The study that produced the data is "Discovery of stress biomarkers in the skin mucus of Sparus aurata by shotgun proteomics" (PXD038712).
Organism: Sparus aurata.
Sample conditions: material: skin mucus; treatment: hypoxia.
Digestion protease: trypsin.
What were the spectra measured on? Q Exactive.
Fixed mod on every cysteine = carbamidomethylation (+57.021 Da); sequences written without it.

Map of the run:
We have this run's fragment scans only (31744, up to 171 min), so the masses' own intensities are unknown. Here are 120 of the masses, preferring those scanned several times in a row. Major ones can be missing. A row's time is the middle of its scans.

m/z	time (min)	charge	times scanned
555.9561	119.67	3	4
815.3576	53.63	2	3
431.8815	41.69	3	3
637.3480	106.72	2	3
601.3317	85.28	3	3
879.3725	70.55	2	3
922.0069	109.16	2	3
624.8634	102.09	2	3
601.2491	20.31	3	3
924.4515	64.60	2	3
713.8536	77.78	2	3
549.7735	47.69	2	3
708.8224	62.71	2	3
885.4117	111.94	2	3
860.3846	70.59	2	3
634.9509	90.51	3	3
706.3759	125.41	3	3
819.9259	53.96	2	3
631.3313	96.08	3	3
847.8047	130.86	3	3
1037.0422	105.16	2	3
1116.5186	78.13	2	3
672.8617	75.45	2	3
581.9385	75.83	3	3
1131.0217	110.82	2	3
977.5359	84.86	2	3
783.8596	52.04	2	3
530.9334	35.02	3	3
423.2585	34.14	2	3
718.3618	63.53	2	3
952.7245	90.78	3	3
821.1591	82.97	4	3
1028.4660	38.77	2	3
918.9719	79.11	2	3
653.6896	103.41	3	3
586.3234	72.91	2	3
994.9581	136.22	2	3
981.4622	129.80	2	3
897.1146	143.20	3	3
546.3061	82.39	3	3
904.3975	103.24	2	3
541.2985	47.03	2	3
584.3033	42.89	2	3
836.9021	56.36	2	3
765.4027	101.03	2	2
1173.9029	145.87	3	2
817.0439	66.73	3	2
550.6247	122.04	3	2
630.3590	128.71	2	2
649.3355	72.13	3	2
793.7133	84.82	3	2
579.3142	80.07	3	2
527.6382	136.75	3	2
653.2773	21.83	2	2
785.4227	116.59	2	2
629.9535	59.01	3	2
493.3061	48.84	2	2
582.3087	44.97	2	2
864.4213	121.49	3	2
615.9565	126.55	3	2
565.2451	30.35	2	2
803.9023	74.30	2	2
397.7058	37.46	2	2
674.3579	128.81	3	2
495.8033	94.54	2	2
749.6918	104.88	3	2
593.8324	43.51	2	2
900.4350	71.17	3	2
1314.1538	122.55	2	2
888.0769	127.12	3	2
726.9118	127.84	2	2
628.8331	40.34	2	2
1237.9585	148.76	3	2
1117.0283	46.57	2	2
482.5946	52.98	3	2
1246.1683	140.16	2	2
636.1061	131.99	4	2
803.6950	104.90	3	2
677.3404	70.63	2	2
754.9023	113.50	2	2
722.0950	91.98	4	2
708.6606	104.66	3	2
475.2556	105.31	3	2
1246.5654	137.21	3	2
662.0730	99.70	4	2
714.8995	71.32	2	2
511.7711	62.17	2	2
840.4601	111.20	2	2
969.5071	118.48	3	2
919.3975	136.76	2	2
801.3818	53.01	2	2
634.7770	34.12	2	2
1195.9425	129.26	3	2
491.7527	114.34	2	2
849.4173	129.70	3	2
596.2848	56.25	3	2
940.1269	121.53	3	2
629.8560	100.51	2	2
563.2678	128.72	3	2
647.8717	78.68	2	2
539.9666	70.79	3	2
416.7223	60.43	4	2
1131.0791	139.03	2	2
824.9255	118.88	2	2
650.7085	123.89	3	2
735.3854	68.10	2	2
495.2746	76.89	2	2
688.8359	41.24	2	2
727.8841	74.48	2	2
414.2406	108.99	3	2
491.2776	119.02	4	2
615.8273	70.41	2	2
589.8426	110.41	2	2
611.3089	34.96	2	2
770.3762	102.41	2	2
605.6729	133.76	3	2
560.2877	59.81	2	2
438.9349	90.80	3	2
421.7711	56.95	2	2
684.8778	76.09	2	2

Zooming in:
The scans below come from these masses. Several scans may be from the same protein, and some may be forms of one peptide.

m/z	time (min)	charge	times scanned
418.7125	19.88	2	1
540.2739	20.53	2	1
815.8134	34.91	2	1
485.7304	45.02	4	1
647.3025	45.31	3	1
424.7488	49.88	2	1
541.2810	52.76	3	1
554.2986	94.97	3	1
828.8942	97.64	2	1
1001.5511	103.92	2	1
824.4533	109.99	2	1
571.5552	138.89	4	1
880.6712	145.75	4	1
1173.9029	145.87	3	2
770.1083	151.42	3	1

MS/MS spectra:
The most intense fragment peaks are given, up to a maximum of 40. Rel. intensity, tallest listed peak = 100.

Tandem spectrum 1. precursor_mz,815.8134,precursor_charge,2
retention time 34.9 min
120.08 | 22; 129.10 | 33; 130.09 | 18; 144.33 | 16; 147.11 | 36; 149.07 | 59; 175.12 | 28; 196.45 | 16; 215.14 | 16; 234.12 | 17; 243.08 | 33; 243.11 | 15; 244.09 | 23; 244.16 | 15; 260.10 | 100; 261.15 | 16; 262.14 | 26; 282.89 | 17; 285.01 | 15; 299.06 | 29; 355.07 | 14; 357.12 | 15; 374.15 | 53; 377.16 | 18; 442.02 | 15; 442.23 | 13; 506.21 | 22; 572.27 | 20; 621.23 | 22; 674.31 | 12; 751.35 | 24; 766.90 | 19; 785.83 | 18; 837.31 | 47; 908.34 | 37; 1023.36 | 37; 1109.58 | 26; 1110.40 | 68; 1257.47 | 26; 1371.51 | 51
Ions assigned: 147.11: y1, 262.14: y2, 377.16: y3, 506.21: y4, 621.23: y5, 837.31: y7, 908.34: y8, 1023.36: y9, 1110.40: y10, 1257.47: y11, 1371.51: y12, 260.10: b2, 374.15: b3, 129.10: y1-H2O, 130.09: y1-NH3, 243.08: b2-NH3, 357.12: b3-NH3, 243.11: int. QN, 120.08: immonium F
Likeliest peptide: MQNFSDASEDEDDK
Conf.: very high
Next best: none in contention
Source protein: Serine/threonine-protein kinase Sgk1 (SGK3, A0A671YLF5)

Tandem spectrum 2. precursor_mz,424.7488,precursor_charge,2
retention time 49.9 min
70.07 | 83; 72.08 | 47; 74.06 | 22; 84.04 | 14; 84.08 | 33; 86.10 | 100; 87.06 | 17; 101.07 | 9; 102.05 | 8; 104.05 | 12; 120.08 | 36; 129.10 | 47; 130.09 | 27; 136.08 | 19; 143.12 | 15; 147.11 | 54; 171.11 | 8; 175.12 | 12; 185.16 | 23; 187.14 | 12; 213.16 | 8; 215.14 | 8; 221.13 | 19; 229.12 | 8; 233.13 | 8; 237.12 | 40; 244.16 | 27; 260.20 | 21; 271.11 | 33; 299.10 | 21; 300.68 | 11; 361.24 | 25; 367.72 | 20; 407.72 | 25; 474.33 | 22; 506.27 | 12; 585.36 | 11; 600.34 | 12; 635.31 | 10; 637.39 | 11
Ions assigned: 147.11: y1, 260.20: y2, 361.24: y3, 474.33: y4, 637.39: y5, 367.72: y6(2+), 129.10: y1-H2O, 130.09: y1-NH3, 87.06: a1, 187.14: int. IT-CO, 215.14: int. IT, 70.07: immonium P, 74.06: immonium T, 84.08: immonium K-NH3, 86.10: immonium L/I, 136.08: immonium Y
Likeliest peptide: NPYITLK
Conf.: very high
Next best: none in contention
Source protein: dipeptidyl-peptidase IV (DPP9, A0A671VDL2)

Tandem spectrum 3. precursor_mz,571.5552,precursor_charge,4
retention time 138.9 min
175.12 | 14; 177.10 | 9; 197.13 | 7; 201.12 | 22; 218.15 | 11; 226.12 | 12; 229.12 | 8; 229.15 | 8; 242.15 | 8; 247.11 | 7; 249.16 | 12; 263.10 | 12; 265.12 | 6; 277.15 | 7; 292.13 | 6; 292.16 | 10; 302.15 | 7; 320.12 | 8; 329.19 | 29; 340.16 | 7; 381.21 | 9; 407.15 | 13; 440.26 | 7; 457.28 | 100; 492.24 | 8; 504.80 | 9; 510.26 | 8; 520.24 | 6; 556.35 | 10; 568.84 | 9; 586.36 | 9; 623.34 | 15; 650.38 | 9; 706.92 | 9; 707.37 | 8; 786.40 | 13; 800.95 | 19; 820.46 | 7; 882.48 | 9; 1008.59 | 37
Ions assigned: 457.28: y4, 229.15: y4(2+), 556.35: y5, 1008.59: y9, 504.80: y9(2+), 568.84: y10(2+), 650.38: y11(2+), 706.92: y12(2+), 800.95: y14(2+), 882.48: y15(2+), 292.13: b3, 407.15: b4, 520.24: b5, 440.26: y4-NH3, 492.24: a5, 197.13: int. VP, 201.12: int. DL-CO, 226.12: int. PQ, 229.12: int. DL, 249.16: int. LY-CO, 263.10: int. FD, 277.15: int. LY, 292.16: int. YK, 302.15: int. GML, 320.12: int. GFD, 340.16: int. PQN
Likeliest peptide: SGFDLYGMLYKPQNLVPGRK
Conf.: very high
Next best: none in contention
Source protein: dipeptidyl-peptidase IV (DPP9, A0A671VDL2)

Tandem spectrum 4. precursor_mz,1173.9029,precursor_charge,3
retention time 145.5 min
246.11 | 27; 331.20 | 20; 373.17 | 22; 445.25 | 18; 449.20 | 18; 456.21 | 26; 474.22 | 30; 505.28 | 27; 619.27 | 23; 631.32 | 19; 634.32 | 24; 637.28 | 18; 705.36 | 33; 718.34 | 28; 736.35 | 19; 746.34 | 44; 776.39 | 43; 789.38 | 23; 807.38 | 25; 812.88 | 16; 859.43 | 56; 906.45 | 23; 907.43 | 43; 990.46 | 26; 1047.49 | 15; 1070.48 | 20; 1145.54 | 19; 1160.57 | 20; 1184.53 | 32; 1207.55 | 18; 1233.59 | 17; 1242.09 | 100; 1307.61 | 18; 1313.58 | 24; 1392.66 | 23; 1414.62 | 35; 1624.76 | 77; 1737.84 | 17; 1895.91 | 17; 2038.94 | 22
Ions assigned: 505.28: y4, 634.32: y5, 705.36: y6, 776.39: y7, 907.43: y8, 1184.53: y10, 1313.58: y11, 1414.62: y12, 1624.76: y14, 812.88: y14(2+), 1737.84: y15, 2038.94: y18, 1242.09: y22(2+), 1307.61: y23(2+), 1392.66: y25(2+), 246.11: b3, 474.22: b5, 637.28: b6, 736.35: b7, 807.38: b8, 906.45: b9, 1895.91: b18, 1233.59: y22-NH3(2+), 456.21: b5-H2O, 619.27: b6-H2O, 718.34: b7-H2O, 789.38: b8-H2O, 373.17: int. SGLD, 445.25: int. PPHI, 449.20: int. GLDY, 631.32: int. PPHIAD
Likeliest peptide: TSGLDYVAVMPPHIADDLPLTENYMAAENMLK
Conf.: very high
Next best: none in contention
Source protein: Biliverdin reductase B (BLVRB, A0A671VDX8)

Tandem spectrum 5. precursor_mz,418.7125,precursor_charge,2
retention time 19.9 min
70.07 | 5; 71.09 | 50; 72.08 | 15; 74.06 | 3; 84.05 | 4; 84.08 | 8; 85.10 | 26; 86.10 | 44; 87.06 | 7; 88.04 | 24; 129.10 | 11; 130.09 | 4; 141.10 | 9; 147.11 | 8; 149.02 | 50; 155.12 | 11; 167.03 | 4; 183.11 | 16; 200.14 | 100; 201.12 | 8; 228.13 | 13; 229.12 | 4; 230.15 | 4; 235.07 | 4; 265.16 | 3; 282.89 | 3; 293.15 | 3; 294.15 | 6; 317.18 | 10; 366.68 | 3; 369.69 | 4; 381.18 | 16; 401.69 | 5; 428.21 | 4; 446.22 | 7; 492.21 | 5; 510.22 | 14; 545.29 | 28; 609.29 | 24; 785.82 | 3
Ions assigned: 147.11: y1, 294.15: y2, 381.18: y3, 510.22: y4, 609.29: y5, 228.13: b2, 129.10: y1-H2O, 130.09: y1-NH3, 230.15: y2-CH4SO, 317.18: y3-CH4SO, 446.22: y4-CH4SO, 492.21: y4-H2O, 545.29: y5-CH4SO, 87.06: a1, 200.14: a2, 201.12: int. VE-CO, 229.12: int. VE, 235.07: int. SM[Oxidation], 72.08: immonium V, 84.05: immonium E-H2O, 84.08: immonium K-NH3, 86.10: immonium L/I
Likeliest peptide: NIVESM[Oxidation]K
Conf.: very high
Next best: none in contention
Source protein: Biliverdin reductase B (BLVRB, A0A671VDX8)

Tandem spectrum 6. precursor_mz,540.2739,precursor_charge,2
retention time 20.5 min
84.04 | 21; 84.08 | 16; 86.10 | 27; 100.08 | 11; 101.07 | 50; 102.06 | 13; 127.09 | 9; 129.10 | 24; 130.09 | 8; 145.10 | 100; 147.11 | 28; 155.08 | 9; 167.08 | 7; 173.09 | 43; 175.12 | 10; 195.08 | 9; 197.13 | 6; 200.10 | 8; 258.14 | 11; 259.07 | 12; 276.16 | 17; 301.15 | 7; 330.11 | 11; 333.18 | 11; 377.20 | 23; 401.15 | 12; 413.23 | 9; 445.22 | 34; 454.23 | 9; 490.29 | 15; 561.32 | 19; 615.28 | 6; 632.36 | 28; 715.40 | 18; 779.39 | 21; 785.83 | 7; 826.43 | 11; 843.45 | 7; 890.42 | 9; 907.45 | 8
Ions assigned: 147.11: y1, 276.16: y2, 377.20: y3, 490.29: y4, 561.32: y5, 632.36: y6, 779.39: y7, 907.45: y8, 454.23: y8(2+), 173.09: b2, 301.15: b3, 129.10: y1-H2O, 130.09: y1-NH3, 258.14: y2-H2O, 715.40: y7-CH4SO, 843.45: y8-CH4SO, 890.42: y8-NH3, 445.22: y8-H2O(2+), 155.08: b2-H2O, 145.10: a2, 200.10: int. AQ, 84.04: immonium E-H2O, 84.08: immonium K-NH3, 86.10: immonium L/I, 101.07: immonium Q, 102.06: immonium E
Likeliest peptide: TAQM[Oxidation]AALTEK
Conf.: very high
Next best: none in contention
Source protein: Stathmin (STMN1, A0A671W6H9)

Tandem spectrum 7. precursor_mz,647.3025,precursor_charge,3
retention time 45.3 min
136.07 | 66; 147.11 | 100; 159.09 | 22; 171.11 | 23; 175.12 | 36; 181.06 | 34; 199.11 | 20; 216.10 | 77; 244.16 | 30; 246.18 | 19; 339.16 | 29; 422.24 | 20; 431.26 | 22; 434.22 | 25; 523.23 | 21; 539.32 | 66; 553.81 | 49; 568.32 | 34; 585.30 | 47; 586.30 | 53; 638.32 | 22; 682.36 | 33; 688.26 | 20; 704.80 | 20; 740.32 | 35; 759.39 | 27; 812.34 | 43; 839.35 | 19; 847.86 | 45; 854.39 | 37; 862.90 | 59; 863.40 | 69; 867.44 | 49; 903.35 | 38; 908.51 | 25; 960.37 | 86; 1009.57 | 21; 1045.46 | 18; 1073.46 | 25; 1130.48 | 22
Ions assigned: 147.11: y1, 246.18: y2, 431.26: y4, 568.32: y5, 682.36: y6, 867.44: y8, 434.22: y8(2+), 862.90: y15(2+), 216.10: b2, 903.35: b7, 960.37: b8, 1073.46: b9, 1130.48: b10, 812.34: b14(2+), 847.86: b15(2+), 854.39: y15-NH3(2+), 839.35: b15-NH3(2+), 1045.46: a9, 171.11: int. GL, 159.09: immonium W, 863.40: y15(2+) isotope
Likeliest peptide: SQWDRDDGLGQNHNAVK
Conf.: very high
Next best: none in contention
Source protein: Calpain-1 catalytic subunit (CAPN1, A0A671V5F1)

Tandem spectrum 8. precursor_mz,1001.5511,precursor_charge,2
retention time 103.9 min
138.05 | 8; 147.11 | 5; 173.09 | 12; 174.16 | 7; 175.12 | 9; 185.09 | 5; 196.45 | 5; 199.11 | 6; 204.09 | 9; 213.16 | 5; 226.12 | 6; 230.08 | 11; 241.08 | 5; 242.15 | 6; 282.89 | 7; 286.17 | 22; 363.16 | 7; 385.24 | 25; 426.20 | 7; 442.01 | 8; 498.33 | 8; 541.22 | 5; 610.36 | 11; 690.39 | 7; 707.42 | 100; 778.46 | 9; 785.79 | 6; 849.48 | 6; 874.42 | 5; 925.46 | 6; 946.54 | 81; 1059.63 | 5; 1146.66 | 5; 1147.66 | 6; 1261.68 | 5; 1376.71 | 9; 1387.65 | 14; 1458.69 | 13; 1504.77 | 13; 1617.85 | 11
Ions assigned: 175.12: y1, 610.36: y5, 707.42: y6, 778.46: y7, 849.48: y8, 946.54: y9, 1059.63: y10, 1146.66: y11, 1261.68: y12, 1376.71: y13, 1504.77: y14, 1617.85: y15, 173.09: b2, 286.17: b3, 385.24: b4, 498.33: b5, 690.39: y6-NH3, 925.46: b9-H2O, 213.16: int. IV, 226.12: int. PQ, 242.15: int. IQ, 1147.66: y11 isotope
Likeliest peptide: TAIVIQDDSLPAAPPPQIR
Conf.: very high
Next best: none in contention
Source protein: SUZ RNA-binding domain-containing (SZRD1, A0A671TE68)

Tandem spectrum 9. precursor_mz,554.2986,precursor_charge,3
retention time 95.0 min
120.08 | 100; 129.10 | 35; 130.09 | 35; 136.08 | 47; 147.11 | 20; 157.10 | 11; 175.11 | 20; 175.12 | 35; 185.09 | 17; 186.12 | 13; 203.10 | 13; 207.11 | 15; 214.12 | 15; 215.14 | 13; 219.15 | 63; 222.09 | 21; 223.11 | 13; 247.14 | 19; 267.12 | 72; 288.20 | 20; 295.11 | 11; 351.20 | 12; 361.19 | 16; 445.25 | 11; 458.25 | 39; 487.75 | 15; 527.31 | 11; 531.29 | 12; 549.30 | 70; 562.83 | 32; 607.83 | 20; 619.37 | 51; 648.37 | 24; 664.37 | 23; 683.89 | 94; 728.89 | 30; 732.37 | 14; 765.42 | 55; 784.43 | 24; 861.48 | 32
Ions assigned: 175.12: y1, 445.25: y4, 784.43: y7, 527.31: y9(2+), 562.83: y10(2+), 619.37: y11(2+), 683.89: y12(2+), 765.42: y13(2+), 295.11: b2, 267.12: a2, 136.08: immonium Y
Likeliest peptide: MYELALRPIEGNVR
Conf.: very high
Next best: none in contention
Source protein: Rho GTPase-activating protein 35 (ARHGAP35, A0A671W3B9)

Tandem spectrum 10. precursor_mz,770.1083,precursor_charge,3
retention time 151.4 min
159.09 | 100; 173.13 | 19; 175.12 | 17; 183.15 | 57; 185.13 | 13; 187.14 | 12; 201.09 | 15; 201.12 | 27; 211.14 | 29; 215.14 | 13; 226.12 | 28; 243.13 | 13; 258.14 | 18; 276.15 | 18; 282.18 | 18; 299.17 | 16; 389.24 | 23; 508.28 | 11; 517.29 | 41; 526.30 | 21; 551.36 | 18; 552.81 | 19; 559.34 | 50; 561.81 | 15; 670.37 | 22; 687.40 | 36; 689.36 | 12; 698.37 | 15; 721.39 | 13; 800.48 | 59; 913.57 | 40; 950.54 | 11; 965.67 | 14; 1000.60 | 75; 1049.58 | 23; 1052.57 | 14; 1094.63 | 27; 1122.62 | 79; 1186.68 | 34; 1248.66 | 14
Ions assigned: 276.15: y2, 389.24: y3, 559.34: y5, 687.40: y6, 800.48: y7, 913.57: y8, 1000.60: y9, 1186.68: y10, 1049.58: y20(2+), 211.14: b2, 282.18: b3, 551.36: b5, 950.54: b10, 526.30: b11(2+), 1122.62: b12, 561.81: b12(2+), 698.37: b14(2+), 258.14: y2-H2O, 670.37: y6-NH3, 517.29: b11-H2O(2+), 552.81: b12-H2O(2+), 689.36: b14-H2O(2+), 183.15: a2, 1094.63: a12, 173.13: int. SL-CO, 185.13: int. LA, 201.12: int. SL, 215.14: int. LE-CO, 226.12: int. PGA, 243.13: int. LE, 299.17: int. LQG, 159.09: immonium W
Likeliest peptide: PLALRPGASSTAWSLLQGLLEK
Conf.: very high
Next best: none in contention
Source protein: Serine/threonine-protein kinase Sgk1 (SGK3, A0A671YLF5)

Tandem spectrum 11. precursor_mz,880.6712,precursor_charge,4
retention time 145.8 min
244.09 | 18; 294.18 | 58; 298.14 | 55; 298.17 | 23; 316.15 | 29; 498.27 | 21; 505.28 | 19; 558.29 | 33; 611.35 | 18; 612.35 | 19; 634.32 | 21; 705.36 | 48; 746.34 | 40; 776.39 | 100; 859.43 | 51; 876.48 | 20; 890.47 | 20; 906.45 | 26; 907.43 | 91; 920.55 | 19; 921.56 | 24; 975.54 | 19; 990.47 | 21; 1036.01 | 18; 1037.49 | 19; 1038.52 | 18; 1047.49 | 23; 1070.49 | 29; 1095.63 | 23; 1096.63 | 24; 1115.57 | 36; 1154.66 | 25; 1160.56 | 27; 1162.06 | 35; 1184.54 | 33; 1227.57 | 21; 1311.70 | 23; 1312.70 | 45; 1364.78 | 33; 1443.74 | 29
The same neutral mass as scan 4, at another charge and at about the same time. The peaks in common include scan 4's b9, y4, y5, y6, y7, y8 and y10.
Ions assigned: 505.28: y4, 634.32: y5, 705.36: y6, 776.39: y7, 907.43: y8, 1184.54: y10, 906.45: b9, 1037.49: b10
Likeliest peptide: TSGLDYVAVMPPHIADDLPLTENYMAAENMLK
Conf.: high
Next best: none in contention
Source protein: Biliverdin reductase B (BLVRB, A0A671VDX8)

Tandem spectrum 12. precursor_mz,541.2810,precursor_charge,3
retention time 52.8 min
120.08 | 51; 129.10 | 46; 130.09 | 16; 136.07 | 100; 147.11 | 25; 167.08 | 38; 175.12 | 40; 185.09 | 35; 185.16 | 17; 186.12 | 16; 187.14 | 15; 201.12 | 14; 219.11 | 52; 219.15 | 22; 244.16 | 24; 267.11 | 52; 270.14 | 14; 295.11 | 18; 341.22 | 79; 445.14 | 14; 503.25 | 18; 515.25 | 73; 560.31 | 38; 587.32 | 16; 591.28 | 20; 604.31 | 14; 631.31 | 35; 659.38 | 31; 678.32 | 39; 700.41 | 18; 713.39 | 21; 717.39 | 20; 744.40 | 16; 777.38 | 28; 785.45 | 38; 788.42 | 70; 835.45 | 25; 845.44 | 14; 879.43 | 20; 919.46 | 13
Ions assigned: 175.12: y1, 515.25: y4, 678.32: y5, 777.38: y6, 604.31: b6, 717.39: b7, 845.44: b8, 120.08: b3-H2O(2+), 341.22: int. LQV, 136.07: immonium Y
Likeliest peptide: AGKPYSLQVYPNER
Conf.: high
Next best: none in contention
Source protein: dipeptidyl-peptidase IV (DPP9, A0A671VDL2)

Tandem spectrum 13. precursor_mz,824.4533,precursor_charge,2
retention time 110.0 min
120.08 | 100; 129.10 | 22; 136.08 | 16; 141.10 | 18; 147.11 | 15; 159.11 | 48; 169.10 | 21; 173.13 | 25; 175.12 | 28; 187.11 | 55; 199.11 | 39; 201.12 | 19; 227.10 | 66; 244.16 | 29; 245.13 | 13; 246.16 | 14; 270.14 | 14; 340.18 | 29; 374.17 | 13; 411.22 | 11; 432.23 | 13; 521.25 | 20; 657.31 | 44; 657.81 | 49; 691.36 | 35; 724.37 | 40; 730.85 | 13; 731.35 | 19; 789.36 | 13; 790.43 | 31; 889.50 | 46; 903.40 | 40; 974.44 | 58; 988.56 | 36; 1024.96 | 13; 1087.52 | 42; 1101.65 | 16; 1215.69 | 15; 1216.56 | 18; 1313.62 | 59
Ions assigned: 147.11: y1, 521.25: y5, 691.36: y7, 790.43: y8, 889.50: y9, 988.56: y10, 1101.65: y11, 1215.69: y12, 169.10: b2, 270.14: b3, 129.10: y1-H2O, 141.10: a2, 136.08: immonium Y
Likeliest peptide: APTYNLVVVGLSGTEK
Conf.: very high
Next best: none in contention
Source protein: Rho GTPase-activating protein 35 (ARHGAP35, A0A671W3B9)
Probable second peptide in the scan: SVFPELANNNEWAR/2 at m/z 823.90, with 175.12: y1, 187.11: b2, 246.16: y2, 432.23: y3, 789.36: y6, 903.40: y7, 974.44: y8, 1087.52: y9, 1216.56: y10, 1313.62: y11

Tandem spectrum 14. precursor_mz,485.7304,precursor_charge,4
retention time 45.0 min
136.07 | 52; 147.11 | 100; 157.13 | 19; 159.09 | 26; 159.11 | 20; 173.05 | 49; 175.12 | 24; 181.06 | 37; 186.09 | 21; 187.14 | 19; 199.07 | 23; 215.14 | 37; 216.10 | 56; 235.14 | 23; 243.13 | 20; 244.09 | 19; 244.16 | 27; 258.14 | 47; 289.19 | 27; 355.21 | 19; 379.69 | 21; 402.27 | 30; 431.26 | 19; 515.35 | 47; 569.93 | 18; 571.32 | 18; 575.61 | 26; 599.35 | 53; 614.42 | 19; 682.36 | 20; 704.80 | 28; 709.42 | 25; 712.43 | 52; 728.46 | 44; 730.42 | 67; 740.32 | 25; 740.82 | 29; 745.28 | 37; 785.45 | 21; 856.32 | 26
Same neutral mass as scan 7, at another charge and at about the same time. Shared peaks include that scan's b2, y1, y4 and y6.
Ions assigned: 147.11: y1, 159.11: y3(2+), 431.26: y4, 682.36: y6, 575.61: y15(3+), 216.10: b2, 199.07: b2-NH3, 159.09: immonium W
Likeliest peptide: SQWDRDDGLGQNHNAVK
Conf.: high
Next best: none in contention
Source protein: Calpain-1 catalytic subunit (CAPN1, A0A671V5F1)

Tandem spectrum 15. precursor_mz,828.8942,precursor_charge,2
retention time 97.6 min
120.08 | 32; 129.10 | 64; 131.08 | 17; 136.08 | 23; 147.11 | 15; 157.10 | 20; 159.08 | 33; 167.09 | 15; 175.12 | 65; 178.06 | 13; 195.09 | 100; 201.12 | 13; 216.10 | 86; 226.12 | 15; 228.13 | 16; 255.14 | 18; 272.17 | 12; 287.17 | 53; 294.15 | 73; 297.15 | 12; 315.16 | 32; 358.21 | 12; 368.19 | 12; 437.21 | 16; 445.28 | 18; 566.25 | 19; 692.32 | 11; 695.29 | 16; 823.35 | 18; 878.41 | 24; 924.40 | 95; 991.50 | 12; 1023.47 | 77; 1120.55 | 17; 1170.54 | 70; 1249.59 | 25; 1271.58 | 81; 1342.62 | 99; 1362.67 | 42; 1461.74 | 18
Ions assigned: 175.12: y1, 437.21: y3, 566.25: y4, 695.29: y5, 823.35: y6, 924.40: y7, 1023.47: y8, 1170.54: y9, 1271.58: y10, 1342.62: y11, 159.08: b2, 216.10: b3, 315.16: b4, 297.15: b4-H2O, 368.19: b5-H2O, 131.08: a2, 287.17: a4, 129.10: int. GV-CO, 157.10: int. GV, 201.12: int. VT, 228.13: int. AGV, 120.08: immonium F
Likeliest peptide: SAGVATFVTQEEFDR
Conf.: very high
Next best: none in contention
Source protein: dipeptidyl-peptidase IV (DPP9, A0A671VDL2)
Probable second peptide in the scan: GHVIEEISVMGTPMR/2 at m/z 828.42, with 195.09: b2, 294.15: b3, 692.32: y6, 878.41: y8, 991.50: y9, 1120.55: y10, 1249.59: y11, 1362.67: y12, 1461.74: y13

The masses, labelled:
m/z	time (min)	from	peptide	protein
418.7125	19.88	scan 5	NIVESM[Oxidation]K	BLVRB
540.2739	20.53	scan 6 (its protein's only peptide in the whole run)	TAQM[Oxidation]AALTEK	STMN1 (rests on one peptide)
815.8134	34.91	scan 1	MQNFSDASEDEDDK	SGK3
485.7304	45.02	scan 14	SQWDRDDGLGQNHNAVK	CAPN1
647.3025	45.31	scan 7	SQWDRDDGLGQNHNAVK	CAPN1
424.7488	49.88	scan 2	NPYITLK	DPP9
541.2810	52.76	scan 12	AGKPYSLQVYPNER	DPP9
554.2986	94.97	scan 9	MYELALRPIEGNVR	ARHGAP35
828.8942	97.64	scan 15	SAGVATFVTQEEFDR	DPP9
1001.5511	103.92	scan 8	TAIVIQDDSLPAAPPPQIR	SZRD1
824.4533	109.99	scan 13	APTYNLVVVGLSGTEK	ARHGAP35
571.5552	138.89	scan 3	SGFDLYGMLYKPQNLVPGRK	DPP9
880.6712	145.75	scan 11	TSGLDYVAVMPPHIADDLPLTENYMAAENMLK	BLVRB
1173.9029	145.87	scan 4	TSGLDYVAVMPPHIADDLPLTENYMAAENMLK	BLVRB
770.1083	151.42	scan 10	PLALRPGASSTAWSLLQGLLEK	SGK3

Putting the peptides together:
- Scans 1 and 10: 2 peptides of Serine/threonine-protein kinase Sgk1 (SGK3, A0A671YLF5). These scans cover residues 116-129 and 367-388 of its 486 residues.
- Scans 2, 3, 12 and 15: 4 peptides of dipeptidyl-peptidase IV (DPP9, A0A671VDL2). These scans cover residues 303-317, 376-382, 686-705 and 895-908 of its 932 residues.
- Scans 4, 5 and 11: 2 peptides of Biliverdin reductase B (BLVRB, A0A671VDX8). These scans cover residues 94-100 and 142-173 of its 207 residues.
- Scans 9 and 13: 2 peptides of Rho GTPase-activating protein 35 (ARHGAP35, A0A671W3B9). These scans cover residues 11-26 and 632-645 of its 1566 residues.